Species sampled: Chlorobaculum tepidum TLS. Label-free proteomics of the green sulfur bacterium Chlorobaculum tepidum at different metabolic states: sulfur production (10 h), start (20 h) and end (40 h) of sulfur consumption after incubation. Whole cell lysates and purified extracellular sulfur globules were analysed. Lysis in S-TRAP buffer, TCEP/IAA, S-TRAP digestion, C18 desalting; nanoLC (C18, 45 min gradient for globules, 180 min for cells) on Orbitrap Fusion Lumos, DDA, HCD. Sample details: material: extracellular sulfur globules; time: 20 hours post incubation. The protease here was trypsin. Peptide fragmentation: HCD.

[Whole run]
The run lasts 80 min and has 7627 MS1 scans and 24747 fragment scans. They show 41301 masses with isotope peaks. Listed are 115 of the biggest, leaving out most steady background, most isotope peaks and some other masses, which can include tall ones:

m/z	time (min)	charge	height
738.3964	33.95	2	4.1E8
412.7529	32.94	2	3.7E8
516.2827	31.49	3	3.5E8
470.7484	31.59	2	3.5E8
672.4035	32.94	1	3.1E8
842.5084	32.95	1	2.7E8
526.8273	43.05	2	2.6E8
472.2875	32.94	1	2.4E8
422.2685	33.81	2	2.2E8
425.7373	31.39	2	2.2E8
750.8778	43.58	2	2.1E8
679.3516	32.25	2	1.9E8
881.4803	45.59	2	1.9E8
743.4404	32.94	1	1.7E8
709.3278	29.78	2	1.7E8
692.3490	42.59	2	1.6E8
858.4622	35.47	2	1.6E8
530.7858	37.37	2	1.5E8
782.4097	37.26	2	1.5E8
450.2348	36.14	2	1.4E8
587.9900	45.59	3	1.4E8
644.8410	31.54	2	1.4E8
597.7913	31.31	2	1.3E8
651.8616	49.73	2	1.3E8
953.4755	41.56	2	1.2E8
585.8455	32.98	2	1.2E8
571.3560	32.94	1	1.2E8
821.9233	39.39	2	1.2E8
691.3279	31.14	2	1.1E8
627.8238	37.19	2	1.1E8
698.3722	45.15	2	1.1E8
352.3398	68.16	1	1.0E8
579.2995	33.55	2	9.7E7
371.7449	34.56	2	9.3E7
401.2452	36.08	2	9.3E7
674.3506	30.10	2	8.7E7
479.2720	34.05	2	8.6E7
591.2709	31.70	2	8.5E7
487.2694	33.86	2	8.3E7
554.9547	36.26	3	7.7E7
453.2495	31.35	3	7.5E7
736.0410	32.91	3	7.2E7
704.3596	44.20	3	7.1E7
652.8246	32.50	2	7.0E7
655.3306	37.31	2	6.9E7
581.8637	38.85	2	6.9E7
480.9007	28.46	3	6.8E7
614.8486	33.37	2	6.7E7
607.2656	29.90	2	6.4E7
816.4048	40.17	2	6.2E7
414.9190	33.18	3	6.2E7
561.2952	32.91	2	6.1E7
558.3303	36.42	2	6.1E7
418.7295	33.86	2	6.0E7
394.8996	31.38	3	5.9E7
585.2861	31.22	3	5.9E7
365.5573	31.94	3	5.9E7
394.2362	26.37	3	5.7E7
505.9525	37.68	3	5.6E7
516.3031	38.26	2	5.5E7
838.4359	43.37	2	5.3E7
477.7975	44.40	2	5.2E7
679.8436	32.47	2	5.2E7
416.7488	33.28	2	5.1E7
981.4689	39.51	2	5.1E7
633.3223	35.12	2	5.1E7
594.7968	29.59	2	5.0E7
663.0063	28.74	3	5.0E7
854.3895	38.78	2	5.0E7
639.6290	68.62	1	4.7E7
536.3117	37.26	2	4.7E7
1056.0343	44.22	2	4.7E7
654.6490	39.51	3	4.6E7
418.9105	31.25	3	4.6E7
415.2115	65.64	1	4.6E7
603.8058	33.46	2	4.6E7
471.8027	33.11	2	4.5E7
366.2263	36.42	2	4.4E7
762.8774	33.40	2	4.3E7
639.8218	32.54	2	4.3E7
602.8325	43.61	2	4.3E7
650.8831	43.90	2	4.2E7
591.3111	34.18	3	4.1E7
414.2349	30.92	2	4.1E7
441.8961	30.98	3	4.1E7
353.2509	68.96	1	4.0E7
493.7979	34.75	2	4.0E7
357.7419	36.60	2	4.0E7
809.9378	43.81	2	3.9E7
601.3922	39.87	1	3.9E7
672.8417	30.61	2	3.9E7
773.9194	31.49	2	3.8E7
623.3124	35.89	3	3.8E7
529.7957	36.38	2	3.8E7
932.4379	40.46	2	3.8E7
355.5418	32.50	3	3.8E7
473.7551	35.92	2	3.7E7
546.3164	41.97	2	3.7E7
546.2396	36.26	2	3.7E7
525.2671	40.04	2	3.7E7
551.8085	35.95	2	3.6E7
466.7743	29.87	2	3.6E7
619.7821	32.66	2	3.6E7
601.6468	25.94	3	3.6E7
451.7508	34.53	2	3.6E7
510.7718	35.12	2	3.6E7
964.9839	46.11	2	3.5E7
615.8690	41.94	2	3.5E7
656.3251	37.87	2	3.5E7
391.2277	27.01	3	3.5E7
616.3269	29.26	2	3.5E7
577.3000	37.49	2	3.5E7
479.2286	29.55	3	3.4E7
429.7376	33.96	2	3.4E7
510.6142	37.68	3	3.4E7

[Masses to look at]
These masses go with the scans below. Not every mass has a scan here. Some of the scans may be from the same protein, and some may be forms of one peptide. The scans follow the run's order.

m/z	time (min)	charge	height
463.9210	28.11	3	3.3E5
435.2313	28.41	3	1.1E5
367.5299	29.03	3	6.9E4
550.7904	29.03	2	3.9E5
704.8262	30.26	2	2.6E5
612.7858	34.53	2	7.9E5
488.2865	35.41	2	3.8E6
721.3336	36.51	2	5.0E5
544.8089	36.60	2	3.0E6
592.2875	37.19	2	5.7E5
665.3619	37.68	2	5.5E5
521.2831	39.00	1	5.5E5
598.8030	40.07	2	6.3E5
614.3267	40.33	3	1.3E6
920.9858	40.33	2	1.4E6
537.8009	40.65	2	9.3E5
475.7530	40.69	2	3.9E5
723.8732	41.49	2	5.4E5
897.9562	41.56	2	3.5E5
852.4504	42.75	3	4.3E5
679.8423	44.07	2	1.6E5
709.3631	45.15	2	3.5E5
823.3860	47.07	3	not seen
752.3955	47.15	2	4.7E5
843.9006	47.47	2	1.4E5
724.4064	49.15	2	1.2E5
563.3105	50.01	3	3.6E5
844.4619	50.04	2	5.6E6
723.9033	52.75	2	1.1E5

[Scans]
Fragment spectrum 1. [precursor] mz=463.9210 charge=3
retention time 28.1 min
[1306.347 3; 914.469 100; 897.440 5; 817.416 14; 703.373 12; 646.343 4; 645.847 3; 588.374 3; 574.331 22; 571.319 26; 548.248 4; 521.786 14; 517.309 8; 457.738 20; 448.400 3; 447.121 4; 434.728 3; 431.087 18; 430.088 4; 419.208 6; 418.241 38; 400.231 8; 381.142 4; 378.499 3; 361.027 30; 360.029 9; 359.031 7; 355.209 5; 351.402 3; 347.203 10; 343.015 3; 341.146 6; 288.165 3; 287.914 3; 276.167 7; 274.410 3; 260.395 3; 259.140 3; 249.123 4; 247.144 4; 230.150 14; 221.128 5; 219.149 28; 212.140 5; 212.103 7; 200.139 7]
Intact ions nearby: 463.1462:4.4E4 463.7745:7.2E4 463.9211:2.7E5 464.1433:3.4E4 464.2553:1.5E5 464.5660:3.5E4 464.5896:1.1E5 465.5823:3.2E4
Rank 1: VFTKPNEGVAATR (prob. 99%)
Explained peaks: 276.167 y2+, 347.203 y3+, 418.241 y4+, 517.309 y5+, 574.331 y6+, 703.373 y7+, 817.416 y8+, 914.469 y9+, 457.738 y9++, 521.786 y10++, 645.847 y12++, 247.144 b2+, 259.140 y2-NH3+, 400.231 y4-H2O+, 897.440 y9-NH3+, 219.149 a2+, 212.103 int(PN), 212.140 int(TK-H2O), 221.128 int(FT-CO), 230.150 int(TK), 249.123 int(FT), 341.146 int(PNE), 646.343 y12++ isotope

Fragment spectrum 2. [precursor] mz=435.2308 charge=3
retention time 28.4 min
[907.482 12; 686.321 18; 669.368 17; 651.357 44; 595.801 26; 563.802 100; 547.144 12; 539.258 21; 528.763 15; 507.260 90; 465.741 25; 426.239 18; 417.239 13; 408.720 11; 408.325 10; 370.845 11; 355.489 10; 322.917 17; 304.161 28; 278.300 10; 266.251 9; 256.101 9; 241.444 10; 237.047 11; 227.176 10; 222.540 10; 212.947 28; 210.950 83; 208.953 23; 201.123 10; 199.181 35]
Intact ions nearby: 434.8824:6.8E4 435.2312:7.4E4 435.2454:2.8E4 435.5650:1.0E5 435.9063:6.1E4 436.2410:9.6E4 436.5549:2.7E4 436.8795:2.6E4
Rank 1: ILM(+15.99)NINREER (prob. 99%)
Explained peaks: 304.161 y2+, 408.720 y6++, 465.741 y7++, 539.258 y8++, 595.801 y9++, 227.176 b2+, 686.321 y5-NH3+, 507.260 y8-CH4SO++, 563.802 y9-CH4SO++, 199.181 a2+

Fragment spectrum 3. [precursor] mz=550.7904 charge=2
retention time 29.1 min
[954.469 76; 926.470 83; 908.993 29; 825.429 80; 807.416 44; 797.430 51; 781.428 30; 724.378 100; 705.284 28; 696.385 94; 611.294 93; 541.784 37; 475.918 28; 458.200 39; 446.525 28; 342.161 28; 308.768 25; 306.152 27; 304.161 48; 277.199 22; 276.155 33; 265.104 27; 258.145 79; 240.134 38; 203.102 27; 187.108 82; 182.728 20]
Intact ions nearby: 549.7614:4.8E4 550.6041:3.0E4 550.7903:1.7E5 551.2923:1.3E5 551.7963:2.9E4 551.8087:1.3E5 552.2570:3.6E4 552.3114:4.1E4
Rank 1: RYYAGLTEK (prob. 95%)
Explained peaks: 276.155 y2+, 611.294 b5+, 306.152 b5++, 724.378 b6+, 825.429 b7+, 954.469 b8+, 258.145 y2-H2O+, 926.470 y8-H2O+, 807.416 b7-H2O+, 696.385 a6+, 797.430 a7+, 541.784 precursor-H2O++

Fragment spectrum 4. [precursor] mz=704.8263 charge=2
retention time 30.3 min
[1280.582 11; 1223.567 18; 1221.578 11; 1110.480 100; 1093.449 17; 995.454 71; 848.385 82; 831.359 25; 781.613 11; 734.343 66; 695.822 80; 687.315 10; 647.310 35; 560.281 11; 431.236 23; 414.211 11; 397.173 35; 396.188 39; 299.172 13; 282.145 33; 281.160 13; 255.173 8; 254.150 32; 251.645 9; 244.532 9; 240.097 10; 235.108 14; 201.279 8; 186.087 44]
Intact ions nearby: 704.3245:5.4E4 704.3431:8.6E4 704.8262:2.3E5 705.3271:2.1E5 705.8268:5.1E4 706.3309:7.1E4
Rank 1: QGIDFNSSEQQR (prob. 99%)
Explained peaks: 431.236 y3+, 560.281 y4+, 647.310 y5+, 734.343 y6+, 848.385 y7+, 995.454 y8+, 1110.480 y9+, 1223.567 y10+, 1280.582 y11+, 186.087 b2+, 299.172 b3+, 414.211 y3-NH3+, 1093.449 y9-NH3+, 281.160 b3-H2O+, 282.145 b3-NH3+, 396.188 b4-H2O+, 397.173 b4-NH3+, 831.359 b8-H2O+, 695.822 precursor-H2O++

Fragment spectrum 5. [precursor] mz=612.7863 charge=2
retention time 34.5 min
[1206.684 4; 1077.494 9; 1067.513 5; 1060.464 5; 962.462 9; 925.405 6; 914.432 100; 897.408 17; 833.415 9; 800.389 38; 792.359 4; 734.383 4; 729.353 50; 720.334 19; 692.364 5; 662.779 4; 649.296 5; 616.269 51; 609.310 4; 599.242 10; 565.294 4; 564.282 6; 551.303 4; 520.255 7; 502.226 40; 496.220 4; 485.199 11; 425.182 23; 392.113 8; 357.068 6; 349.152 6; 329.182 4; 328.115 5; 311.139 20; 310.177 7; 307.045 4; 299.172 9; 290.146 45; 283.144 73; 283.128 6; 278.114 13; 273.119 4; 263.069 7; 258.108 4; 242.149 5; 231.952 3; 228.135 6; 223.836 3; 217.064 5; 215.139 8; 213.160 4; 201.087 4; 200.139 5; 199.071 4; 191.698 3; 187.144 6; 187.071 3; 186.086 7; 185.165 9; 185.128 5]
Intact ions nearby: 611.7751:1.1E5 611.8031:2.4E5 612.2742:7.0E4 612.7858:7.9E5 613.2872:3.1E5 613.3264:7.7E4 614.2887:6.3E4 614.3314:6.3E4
Rank 1: FYNALNPDDR (prob. 99%)
Explained peaks: 290.146 y2+, 502.226 y4+, 616.269 y5+, 729.353 y6+, 800.389 y7+, 914.432 y8+, 1077.494 y9+, 311.139 b2+, 425.182 b3+, 496.220 b4+, 609.310 b5+, 273.119 y2-NH3+, 485.199 y4-NH3+, 599.242 y5-NH3+, 897.408 y8-NH3+, 1060.464 y9-NH3+, 283.144 a2+, 185.128 int(AL), 186.086 int(NA), 200.139 int(LN-CO), 228.135 int(LN), 278.114 int(YN), 299.172 int(NAL), 328.115 int(PDD), 349.152 int(YNA)

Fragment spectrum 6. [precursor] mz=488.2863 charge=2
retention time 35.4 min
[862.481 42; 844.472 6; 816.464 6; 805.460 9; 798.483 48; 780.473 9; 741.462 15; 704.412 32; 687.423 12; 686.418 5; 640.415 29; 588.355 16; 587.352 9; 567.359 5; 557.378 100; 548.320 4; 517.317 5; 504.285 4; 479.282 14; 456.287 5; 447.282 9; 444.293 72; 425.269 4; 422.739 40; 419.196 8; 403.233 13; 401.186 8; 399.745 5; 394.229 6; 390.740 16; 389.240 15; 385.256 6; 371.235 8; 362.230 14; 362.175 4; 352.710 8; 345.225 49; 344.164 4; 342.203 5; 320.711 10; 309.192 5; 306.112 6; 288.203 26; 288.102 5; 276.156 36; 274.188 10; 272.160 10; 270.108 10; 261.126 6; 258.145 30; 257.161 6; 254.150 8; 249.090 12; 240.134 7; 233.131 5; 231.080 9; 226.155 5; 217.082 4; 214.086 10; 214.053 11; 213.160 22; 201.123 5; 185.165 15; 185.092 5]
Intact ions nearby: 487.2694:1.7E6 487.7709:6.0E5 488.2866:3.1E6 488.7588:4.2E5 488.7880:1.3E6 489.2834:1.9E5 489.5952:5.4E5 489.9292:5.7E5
Rank 1: LGTM(+15.99)LVAVR (prob. 99%)
Explained peaks: 274.188 y2+, 345.225 y3+, 444.293 y4+, 557.378 y5+, 704.412 y6+, 352.710 y6++, 805.460 y7+, 403.233 y7++, 862.481 y8+, 272.160 b3+, 419.196 b4+, 257.161 y2-NH3+, 640.415 y6-CH4SO+, 320.711 y6-CH4SO++, 741.462 y7-CH4SO+, 371.235 y7-CH4SO++, 394.229 y7-H2O++, 798.483 y8-CH4SO+, 844.472 y8-H2O+, 422.739 y8-H2O++, 254.150 b3-H2O+, 401.186 b4-H2O+, 456.287 precursor-CH4SO++, 479.282 precursor-H2O++, 185.165 int(LV-CO), 213.160 int(LV), 231.080 int(TM(+15.99)-H2O), 233.131 int(M(+15.99)L-CO), 249.090 int(TM(+15.99)), 261.126 int(M(+15.99)L), 288.102 int(GTM(+15.99)-H2O), 306.112 int(GTM(+15.99)), 344.164 int(TM(+15.99)L-H2O), 362.175 int(TM(+15.99)L)

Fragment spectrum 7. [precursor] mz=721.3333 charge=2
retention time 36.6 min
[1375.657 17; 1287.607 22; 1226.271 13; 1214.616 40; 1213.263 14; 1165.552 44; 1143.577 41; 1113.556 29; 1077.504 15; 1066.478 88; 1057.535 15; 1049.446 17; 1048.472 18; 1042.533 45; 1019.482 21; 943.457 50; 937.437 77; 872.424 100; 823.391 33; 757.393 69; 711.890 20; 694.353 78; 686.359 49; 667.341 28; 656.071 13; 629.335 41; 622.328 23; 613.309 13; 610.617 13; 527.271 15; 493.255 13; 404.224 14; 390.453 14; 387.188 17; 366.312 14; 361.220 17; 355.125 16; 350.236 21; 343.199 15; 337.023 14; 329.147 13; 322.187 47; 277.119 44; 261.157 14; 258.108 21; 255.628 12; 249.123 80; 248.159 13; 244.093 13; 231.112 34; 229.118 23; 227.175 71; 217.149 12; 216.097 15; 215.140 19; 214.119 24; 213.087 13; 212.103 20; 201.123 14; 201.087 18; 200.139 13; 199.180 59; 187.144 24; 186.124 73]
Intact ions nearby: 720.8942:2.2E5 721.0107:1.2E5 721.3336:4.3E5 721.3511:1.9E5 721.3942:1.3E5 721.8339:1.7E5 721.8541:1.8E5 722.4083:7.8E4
Rank 1: EFVENEGEFSVR (prob. 99%)
Explained peaks: 361.220 y3+, 694.353 y6+, 823.391 y7+, 937.437 y8+, 1066.478 y9+, 1165.552 y10+, 277.119 b2+, 1048.472 y9-H2O+, 1049.446 y9-NH3+, 249.123 a2+

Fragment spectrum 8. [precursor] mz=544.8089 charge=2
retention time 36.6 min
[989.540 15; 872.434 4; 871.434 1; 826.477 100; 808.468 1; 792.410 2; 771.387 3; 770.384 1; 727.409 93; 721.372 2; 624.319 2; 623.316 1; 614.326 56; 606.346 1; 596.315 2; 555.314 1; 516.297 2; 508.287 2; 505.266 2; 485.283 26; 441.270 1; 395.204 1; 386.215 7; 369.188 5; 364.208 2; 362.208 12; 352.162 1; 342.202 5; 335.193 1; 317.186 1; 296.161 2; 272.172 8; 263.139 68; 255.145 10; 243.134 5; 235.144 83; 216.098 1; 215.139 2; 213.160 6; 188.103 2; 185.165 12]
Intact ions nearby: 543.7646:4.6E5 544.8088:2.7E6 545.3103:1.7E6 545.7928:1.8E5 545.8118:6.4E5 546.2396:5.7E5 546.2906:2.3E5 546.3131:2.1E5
Rank 1: VYVIEVNPR (prob. 99%)
Explained peaks: 272.172 y2+, 386.215 y3+, 485.283 y4+, 614.326 y5+, 727.409 y6+, 364.208 y6++, 826.477 y7+, 989.540 y8+, 263.139 b2+, 362.208 b3+, 255.145 y2-NH3+, 369.188 y3-NH3+, 596.315 y5-H2O+, 808.468 y7-H2O+, 235.144 a2+, 185.165 int(VI-CO), 213.160 int(VI), 215.139 int(IE-CO), 243.134 int(IE), 342.202 int(VIE), 441.270 int(VIEV), 505.266 int(YVIE)
Probably mixed in: NTTFDLGYR [z=2] - 216.098 b2+, 395.204 y3+, 508.287 y4+, 623.316 y5+, 770.384 y6+, 871.434 y7+

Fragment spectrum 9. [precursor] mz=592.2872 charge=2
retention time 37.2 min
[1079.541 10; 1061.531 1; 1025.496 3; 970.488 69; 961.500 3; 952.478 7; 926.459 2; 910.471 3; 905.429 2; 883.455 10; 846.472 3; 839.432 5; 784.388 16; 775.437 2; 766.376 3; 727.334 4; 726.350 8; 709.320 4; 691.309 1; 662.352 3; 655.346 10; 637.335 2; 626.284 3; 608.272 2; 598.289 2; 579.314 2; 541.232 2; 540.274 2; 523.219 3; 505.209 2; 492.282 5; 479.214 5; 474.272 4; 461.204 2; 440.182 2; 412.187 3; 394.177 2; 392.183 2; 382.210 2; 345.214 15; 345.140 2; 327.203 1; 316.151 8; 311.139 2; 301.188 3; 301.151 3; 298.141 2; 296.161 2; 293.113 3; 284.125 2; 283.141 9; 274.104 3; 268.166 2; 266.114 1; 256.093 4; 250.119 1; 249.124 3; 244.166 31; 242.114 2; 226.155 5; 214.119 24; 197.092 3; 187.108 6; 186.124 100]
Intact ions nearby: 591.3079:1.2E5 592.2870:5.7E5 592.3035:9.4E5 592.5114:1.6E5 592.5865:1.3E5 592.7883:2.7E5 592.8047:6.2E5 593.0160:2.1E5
Rank 1: GTDAIM(+15.99)W(+31.99)TIK (prob. 35%)
Explained peaks: 579.314 y4+, 726.350 y5+, 839.432 y6+, 910.471 y7+, 1025.496 y8+, 274.104 b3+, 345.140 b4+, 662.352 y5-CH4SO+, 709.320 y5-NH3+, 775.437 y6-CH4SO+, 846.472 y7-CH4SO+, 961.500 y8-CH4SO+, 256.093 b3-H2O+

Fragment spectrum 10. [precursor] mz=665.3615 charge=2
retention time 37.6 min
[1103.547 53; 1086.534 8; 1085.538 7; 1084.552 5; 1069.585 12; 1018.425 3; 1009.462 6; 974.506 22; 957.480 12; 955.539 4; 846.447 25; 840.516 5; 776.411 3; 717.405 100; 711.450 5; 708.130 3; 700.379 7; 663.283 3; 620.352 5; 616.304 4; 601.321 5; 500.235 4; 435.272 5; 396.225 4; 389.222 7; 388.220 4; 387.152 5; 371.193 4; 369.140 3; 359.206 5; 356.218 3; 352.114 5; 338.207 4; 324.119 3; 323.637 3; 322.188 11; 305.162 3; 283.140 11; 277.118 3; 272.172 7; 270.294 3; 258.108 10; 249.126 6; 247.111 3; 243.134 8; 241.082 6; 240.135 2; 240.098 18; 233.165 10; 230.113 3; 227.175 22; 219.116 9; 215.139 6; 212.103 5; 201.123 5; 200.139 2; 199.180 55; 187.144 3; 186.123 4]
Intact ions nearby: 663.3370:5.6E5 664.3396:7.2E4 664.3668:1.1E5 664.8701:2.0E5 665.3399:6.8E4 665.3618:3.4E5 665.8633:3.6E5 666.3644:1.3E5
Rank 1: IIEQEPGQIFR (prob. 99%)
Explained peaks: 322.188 y2+, 435.272 y3+, 620.352 y5+, 717.405 y6+, 359.206 y6++, 846.447 y7+, 974.506 y8+, 1103.547 y9+, 227.175 b2+, 356.218 b3+, 305.162 y2-NH3+, 700.379 y6-NH3+, 957.480 y8-NH3+, 1085.538 y9-H2O+, 338.207 b3-H2O+, 199.180 a2+, 215.139 int(IE-CO), 230.113 int(EQ-CO), 240.098 int(EQ-H2O), 243.134 int(IE), 258.108 int(EQ), 283.140 int(PGQ), 369.140 int(EQE-H2O), 371.193 int(IEQ), 387.152 int(EQE), 396.225 int(PGQI), 500.235 int(IEQE), 1086.534 y9-H2O+ isotope

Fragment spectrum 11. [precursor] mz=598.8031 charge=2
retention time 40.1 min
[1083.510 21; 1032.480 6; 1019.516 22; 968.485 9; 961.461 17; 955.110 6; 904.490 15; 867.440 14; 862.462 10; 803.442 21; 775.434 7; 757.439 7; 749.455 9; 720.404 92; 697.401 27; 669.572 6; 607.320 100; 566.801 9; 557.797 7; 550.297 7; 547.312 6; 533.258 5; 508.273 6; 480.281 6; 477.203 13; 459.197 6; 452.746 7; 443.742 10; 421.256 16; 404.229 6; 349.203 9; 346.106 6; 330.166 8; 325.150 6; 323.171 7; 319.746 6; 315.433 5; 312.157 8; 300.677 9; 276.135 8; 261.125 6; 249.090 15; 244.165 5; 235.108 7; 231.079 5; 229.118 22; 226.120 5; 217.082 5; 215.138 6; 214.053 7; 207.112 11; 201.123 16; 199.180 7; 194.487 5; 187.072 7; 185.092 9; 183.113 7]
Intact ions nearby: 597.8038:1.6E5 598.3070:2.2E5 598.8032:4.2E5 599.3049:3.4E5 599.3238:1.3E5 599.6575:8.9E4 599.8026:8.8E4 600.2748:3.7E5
Rank 1: LDTM(+15.99)LGEFVR (prob. 99%)
Explained peaks: 421.256 y3+, 550.297 y4+, 607.320 y5+, 720.404 y6+, 867.440 y7+, 968.485 y8+, 1083.510 y9+, 229.118 b2+, 330.166 b3+, 477.203 b4+, 404.229 y3-NH3+, 803.442 y7-CH4SO+, 904.490 y8-CH4SO+, 1019.516 y9-CH4SO+, 533.258 y9-H2O++, 312.157 b3-H2O+, 201.123 a2+, 566.801 precursor-CH4SO++, 187.072 int(GE), 217.082 int(DT), 231.079 int(TM(+15.99)-H2O), 249.090 int(TM(+15.99)), 261.125 int(M(+15.99)L)

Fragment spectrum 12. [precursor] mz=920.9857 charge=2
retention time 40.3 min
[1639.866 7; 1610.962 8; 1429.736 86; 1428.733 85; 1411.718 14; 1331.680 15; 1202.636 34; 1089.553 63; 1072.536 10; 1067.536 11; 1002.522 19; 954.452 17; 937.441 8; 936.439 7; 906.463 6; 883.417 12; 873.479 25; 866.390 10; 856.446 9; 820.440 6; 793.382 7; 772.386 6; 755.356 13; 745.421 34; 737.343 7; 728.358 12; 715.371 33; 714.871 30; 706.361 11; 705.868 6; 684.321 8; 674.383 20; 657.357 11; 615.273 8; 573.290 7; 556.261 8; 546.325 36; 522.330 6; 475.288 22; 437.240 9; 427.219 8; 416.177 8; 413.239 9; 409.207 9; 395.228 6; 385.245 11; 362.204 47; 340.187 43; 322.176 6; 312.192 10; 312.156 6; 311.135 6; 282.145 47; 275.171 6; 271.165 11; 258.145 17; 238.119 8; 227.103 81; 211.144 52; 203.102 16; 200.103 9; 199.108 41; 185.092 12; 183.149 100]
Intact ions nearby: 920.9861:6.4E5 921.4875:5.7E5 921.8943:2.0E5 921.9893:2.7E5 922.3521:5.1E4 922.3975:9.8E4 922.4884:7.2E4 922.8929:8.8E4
Rank 1: TTPLPELSEQAQALSQK (prob. 99%)
Explained peaks: 275.171 y2+, 362.204 y3+, 475.288 y4+, 546.325 y5+, 674.383 y6+, 745.421 y7+, 873.479 y8+, 437.240 y8++, 1002.522 y9+, 1089.553 y10+, 1202.636 y11+, 1331.680 y12+, 1428.733 y13+, 714.871 y13++, 203.102 b2+, 413.239 b4+, 258.145 y2-NH3+, 657.357 y6-NH3+, 856.446 y8-NH3+, 1072.536 y10-NH3+, 1411.718 y13-NH3+, 705.868 y13-H2O++, 706.361 y13-NH3++, 185.092 b2-H2O+, 282.145 b3-H2O+, 395.228 b4-H2O+, 385.245 a4+, 183.149 int(PL-CO), 199.108 int(TP), 200.103 int(QA), 211.144 int(PL), 227.103 int(PE), 312.192 int(TPL), 322.176 int(LPE-H2O), 340.187 int(LPE), 416.177 int(SEQA), 427.219 int(PELS), 556.261 int(PELSE), 684.321 int(PELSEQ), 715.371 y13++ isotope, 1429.736 y13+ isotope

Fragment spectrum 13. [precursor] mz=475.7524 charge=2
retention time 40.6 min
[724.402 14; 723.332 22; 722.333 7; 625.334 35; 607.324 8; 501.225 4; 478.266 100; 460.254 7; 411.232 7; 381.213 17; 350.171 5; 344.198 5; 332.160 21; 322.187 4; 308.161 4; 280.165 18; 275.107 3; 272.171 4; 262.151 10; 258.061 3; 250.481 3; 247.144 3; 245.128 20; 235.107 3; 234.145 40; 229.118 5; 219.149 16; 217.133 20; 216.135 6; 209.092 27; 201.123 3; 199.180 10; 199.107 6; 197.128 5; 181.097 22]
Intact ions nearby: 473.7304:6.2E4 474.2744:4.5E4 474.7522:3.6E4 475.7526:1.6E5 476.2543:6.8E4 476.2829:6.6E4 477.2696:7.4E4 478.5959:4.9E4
Rank 1: EPVFPFSK (prob. 99%)
Explained peaks: 234.145 y2+, 381.213 y3+, 478.266 y4+, 625.334 y5+, 724.402 y6+, 411.232 y7++, 216.135 y2-H2O+, 460.254 y4-H2O+, 607.324 y5-H2O+, 209.092 b2-H2O+, 308.161 b3-H2O+, 199.107 a2+, 197.128 int(PV), 217.133 int(FP-CO), 219.149 int(VF-CO), 235.107 int(FS), 245.128 int(FP), 247.144 int(VF), 332.160 int(PFS), 344.198 int(PVF)

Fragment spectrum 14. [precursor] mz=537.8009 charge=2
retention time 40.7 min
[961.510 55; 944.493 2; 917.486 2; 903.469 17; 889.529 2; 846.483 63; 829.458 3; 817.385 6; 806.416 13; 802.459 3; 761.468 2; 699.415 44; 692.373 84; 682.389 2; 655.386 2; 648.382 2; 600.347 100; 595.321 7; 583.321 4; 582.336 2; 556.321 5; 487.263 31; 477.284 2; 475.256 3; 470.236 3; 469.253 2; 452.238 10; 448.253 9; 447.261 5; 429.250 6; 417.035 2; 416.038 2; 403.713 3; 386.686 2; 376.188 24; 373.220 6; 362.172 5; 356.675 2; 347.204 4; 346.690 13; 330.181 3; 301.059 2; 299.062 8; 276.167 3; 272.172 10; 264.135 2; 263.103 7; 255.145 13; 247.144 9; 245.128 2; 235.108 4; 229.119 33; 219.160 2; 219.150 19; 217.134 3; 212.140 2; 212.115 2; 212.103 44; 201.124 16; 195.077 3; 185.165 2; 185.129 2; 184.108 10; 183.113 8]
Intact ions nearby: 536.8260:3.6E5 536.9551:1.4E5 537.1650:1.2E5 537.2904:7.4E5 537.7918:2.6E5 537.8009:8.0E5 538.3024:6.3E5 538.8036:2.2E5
Rank 1: IDFVINTPR (prob. 99%)
Explained peaks: 272.172 y2+, 373.220 y3+, 487.263 y4+, 600.347 y5+, 699.415 y6+, 846.483 y7+, 961.510 y8+, 229.119 b2+, 376.188 b3+, 475.256 b4+, 255.145 y2-NH3+, 469.253 y4-H2O+, 470.236 y4-NH3+, 582.336 y5-H2O+, 583.321 y5-NH3+, 682.389 y6-NH3+, 829.458 y7-NH3+, 944.493 y8-NH3+, 201.124 a2+, 447.261 a4+, 219.150 int(FV-CO), 235.108 int(DF-CO), 247.144 int(FV), 263.103 int(DF), 362.172 int(DFV)
Probably mixed in: GLPNPFTATR [z=2] - 276.167 y2+, 347.204 y3+, 448.253 y4+, 595.321 y5+, 692.373 y6+, 806.416 y7+, 903.469 y8+

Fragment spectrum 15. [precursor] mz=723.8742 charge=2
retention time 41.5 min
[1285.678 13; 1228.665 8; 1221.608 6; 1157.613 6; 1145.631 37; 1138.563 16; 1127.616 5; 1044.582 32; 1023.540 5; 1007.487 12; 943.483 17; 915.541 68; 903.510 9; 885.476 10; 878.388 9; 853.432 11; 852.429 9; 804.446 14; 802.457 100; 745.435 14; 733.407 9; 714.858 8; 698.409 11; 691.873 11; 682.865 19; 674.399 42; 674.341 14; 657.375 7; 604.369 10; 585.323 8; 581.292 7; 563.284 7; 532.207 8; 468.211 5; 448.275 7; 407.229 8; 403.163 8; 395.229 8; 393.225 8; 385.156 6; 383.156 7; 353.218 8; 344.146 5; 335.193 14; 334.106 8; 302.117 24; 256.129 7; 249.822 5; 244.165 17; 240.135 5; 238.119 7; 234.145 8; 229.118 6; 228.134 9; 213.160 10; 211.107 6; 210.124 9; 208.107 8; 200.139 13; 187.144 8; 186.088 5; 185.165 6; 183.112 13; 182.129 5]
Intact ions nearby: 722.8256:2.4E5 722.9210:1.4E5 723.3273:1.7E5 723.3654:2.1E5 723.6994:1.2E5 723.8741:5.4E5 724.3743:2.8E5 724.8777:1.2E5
Rank 1: PGM(+15.99)TELGAPALAFR (prob. 99%)
Explained peaks: 393.225 y3+, 674.399 y6+, 745.435 y7+, 802.457 y8+, 915.541 y9+, 1044.582 y10+, 1145.631 y11+, 302.117 b3+, 403.163 b4+, 532.207 b5+, 657.375 y6-NH3+, 1127.616 y11-H2O+, 1228.665 y12-CH4SO+, 238.119 b3-CH4SO+, 385.156 b4-H2O+, 468.211 b5-CH4SO+, 581.292 b6-CH4SO+, 691.873 precursor-CH4SO++, 240.135 int(APA), 353.218 int(APAL)
Probably mixed in: KLDEVIGEM(+15.99)SM(+15.99)VAEGVLTSK [z=3] - 234.145 y2+, 335.193 y3+, 448.275 y4+, 585.323 b5+, 604.369 y6+, 698.409 b6+, 733.407 y7+, 804.446 y8+, 903.510 y9+

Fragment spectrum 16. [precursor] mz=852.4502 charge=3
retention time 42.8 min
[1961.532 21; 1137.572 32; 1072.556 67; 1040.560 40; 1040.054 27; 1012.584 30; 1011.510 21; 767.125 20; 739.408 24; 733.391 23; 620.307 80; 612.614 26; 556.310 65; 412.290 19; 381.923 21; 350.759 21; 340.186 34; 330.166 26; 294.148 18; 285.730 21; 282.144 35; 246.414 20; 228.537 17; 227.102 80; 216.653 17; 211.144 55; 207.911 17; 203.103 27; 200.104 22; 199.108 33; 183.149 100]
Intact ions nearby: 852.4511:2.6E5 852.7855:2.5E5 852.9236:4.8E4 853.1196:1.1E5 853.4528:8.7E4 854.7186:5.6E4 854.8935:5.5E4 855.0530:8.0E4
Rank 1: TTPLPELSEQAQALSQKLPASAM(+15.99)K (prob. 60%)
Explained peaks: 294.148 y2+, 620.307 y6+, 733.391 y7+, 203.103 b2+, 556.310 y6-CH4SO+, 1012.584 y10-CH4SO+, 282.144 b3-H2O+

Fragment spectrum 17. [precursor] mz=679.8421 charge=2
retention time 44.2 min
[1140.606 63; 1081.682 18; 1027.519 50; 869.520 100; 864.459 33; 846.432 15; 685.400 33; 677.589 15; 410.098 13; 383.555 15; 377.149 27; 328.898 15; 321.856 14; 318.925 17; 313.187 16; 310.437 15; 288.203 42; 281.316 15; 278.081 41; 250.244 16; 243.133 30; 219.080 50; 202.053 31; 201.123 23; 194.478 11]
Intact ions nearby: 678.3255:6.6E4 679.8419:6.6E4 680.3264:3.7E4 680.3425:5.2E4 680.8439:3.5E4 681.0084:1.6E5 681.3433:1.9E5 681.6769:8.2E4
Rank 1: AM(+15.99)IYTNVFDLR (prob. 90%)
Explained peaks: 288.203 y2+, 864.459 y7+, 1027.519 y8+, 1140.606 y9+, 219.080 b2+

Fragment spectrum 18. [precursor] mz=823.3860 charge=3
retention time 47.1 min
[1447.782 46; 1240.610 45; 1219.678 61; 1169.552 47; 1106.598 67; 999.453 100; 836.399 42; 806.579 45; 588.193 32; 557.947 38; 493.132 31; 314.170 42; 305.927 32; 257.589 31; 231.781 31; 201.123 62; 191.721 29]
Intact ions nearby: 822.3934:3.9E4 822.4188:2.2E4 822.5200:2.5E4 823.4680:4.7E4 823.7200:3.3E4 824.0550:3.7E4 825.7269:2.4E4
Rank 1: VFSEGSFPTEFAGIYM(+31.99)TPAQTR (prob. 35%)
Explained peaks: 836.399 y7+, 999.453 y8+, 1169.552 y10+, 1240.610 y11+

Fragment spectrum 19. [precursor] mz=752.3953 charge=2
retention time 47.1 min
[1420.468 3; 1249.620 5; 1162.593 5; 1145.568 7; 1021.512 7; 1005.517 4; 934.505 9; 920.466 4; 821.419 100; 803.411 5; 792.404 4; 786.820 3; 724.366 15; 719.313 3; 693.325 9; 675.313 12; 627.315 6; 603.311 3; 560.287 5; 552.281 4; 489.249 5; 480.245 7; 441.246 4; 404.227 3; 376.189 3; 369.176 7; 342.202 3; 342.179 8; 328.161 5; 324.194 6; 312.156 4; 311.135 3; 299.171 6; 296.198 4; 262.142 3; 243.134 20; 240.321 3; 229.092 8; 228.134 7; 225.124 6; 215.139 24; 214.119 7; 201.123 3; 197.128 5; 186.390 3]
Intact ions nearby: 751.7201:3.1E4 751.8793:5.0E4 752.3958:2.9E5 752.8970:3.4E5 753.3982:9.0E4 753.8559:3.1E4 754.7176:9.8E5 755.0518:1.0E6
Rank 1: ELVNNLPPFFADK (prob. 99%)
Explained peaks: 262.142 y2+, 480.245 y4+, 627.315 y5+, 724.366 y6+, 821.419 y7+, 934.505 y8+, 1162.593 y10+, 243.134 b2+, 342.202 b3+, 803.411 y7-H2O+, 1145.568 y10-NH3+, 225.124 b2-H2O+, 324.194 b3-H2O+, 552.281 b5-H2O+, 215.139 a2+, 214.119 int(VN), 228.134 int(NL), 229.092 int(NN), 328.161 int(VNN), 342.179 int(NNL), 441.246 int(LVNN), 489.249 int(PPFF), 560.287 int(PPFFA), 675.313 int(PPFFAD)

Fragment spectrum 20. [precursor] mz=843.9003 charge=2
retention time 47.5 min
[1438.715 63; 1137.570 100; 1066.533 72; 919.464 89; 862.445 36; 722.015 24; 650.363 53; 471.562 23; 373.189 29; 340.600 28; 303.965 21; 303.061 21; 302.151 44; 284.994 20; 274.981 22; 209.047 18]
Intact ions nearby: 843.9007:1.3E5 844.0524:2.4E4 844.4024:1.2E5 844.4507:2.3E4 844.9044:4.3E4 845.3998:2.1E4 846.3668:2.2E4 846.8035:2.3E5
Rank 1: M(+15.99)TPGFAFGPDSIFQR (prob. 90%)
Explained peaks: 650.363 y5+, 862.445 y7+, 919.464 y8+, 1066.533 y9+, 1137.570 y10+, 1438.715 y13+, 302.151 int(PGF), 373.189 int(PGFA)

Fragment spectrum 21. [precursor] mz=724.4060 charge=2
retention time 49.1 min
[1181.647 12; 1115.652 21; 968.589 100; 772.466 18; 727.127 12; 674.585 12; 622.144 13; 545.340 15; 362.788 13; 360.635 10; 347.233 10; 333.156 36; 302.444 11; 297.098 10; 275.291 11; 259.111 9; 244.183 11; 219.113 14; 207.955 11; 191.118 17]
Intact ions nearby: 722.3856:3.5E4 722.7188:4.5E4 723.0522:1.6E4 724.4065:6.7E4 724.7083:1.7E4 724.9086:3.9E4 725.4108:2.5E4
Rank 1: FANFPVNIAVLSR (prob. 90%)
Explained peaks: 545.340 y5+, 772.466 y7+, 968.589 y9+, 1115.652 y10+, 219.113 b2+, 333.156 b3+, 191.118 a2+

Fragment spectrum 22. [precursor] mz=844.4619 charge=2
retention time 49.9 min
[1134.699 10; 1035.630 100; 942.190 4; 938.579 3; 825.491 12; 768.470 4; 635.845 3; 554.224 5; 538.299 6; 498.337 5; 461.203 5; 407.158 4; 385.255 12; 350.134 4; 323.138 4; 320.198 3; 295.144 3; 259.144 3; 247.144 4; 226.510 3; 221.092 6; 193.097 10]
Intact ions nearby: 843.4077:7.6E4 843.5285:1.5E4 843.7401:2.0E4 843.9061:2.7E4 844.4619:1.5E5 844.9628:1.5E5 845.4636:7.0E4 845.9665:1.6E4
Rank 1: GYADFVPLGGNVIPLR (prob. 99%)
Explained peaks: 385.255 y3+, 498.337 y4+, 768.470 y7+, 825.491 y8+, 938.579 y9+, 1035.630 y10+, 1134.699 y11+, 221.092 b2+, 407.158 b4+, 554.224 b5+, 193.097 a2+, 247.144 int(FV), 350.134 int(YAD), 538.299 int(PLGGNV)

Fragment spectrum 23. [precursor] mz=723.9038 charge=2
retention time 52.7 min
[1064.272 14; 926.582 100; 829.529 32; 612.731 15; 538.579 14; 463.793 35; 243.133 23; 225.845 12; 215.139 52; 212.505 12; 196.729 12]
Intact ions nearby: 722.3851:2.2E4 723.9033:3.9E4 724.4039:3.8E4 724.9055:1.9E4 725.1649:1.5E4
Rank 1: EIYDPPLLLFAR (prob. 90%)
Explained peaks: 829.529 y7+, 926.582 y8+, 463.793 y8++, 243.133 b2+, 215.139 a2+

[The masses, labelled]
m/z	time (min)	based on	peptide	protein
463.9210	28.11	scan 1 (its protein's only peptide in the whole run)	VFTKPNEGVAATR	Glycosyl transferase (Q8KFV4) (rests on one peptide)
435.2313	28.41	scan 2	ILM(+15.99)NINREER	Iron compound ABC transporter, ATP-binding protein (Q8KDV1)
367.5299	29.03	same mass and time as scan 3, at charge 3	RYYAGLTEK	sat
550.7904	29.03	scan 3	RYYAGLTEK	sat
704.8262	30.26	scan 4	QGIDFNSSEQQR	mfd
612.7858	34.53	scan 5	FYNALNPDDR	Calcineurin-like phosphoesterase domain-containing protein (Q8KC31)
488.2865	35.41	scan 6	LGTM(+15.99)LVAVR	Uncharacterized protein (Q8KGE1)
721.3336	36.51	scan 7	EFVENEGEFSVR	mfd
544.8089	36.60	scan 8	VYVIEVNPR	carB2
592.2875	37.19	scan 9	GTDAIM(+15.99)W(+31.99)TIK (only a guess)	aspB, if the peptide is right
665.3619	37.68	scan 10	IIEQEPGQIFR	dprA
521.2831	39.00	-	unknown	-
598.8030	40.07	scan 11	LDTM(+15.99)LGEFVR	Calcineurin-like phosphoesterase domain-containing protein (Q8KC31)
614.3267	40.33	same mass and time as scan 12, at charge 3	TTPLPELSEQAQALSQK	carB2
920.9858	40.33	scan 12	TTPLPELSEQAQALSQK	carB2
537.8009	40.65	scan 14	IDFVINTPR	carB2
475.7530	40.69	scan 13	EPVFPFSK	carB2
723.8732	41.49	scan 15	PGM(+15.99)TELGAPALAFR	Iron compound ABC transporter, ATP-binding protein (Q8KDV1)
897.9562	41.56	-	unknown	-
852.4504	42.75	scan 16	TTPLPELSEQAQALSQKLPASAM(+15.99)K (uncertain)	carB2, if the peptide is right
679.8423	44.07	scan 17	AM(+15.99)IYTNVFDLR	Iron compound ABC transporter, ATP-binding protein (Q8KDV1)
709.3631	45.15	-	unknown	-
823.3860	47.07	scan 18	VFSEGSFPTEFAGIYM(+31.99)TPAQTR (only a guess)	sat, if the peptide is right
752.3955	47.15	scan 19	ELVNNLPPFFADK	Protochlorophyllide oxidoreductase (Q8KCD9)
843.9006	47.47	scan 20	M(+15.99)TPGFAFGPDSIFQR	mfd
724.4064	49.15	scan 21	FANFPVNIAVLSR	mfd
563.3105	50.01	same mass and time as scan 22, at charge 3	GYADFVPLGGNVIPLR	aspB
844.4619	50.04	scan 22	GYADFVPLGGNVIPLR	aspB
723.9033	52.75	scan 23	EIYDPPLLLFAR	dprA

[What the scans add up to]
- Scans 2, 15 and 17: 3 peptides of Iron compound ABC transporter, ATP-binding protein (CT0943, Q8KDV1). These scans cover residues 2-15, 130-140 and 188-197 of its 429 residues.
- Scans 4, 7, 20 and 21: 4 peptides of Transcription-repair-coupling factor (mfd, Q8KEN4). These scans cover residues 193-204, 312-323, 524-538 and 620-632 of its 1113 residues.
- Scans 5 and 11: 2 peptides of Calcineurin-like phosphoesterase domain-containing protein (CT1595, Q8KC31). These scans cover residues 29-38 and 95-104 of its 292 residues.
- Scans 8, 12, 13 and 14: 4 peptides of Carbamoyl-phosphate synthase, large subunit (carB2, Q8KC34). These scans cover residues 2-18, 371-379, 432-439 and 552-560 of its 618 residues. Scan 16 may belong here too.
- Scans 10 and 23: 2 peptides of DprA/SMF protein, putative DNA processing factor (dprA, Q8KFR7). These scans cover residues 126-137 and 385-395 of its 399 residues.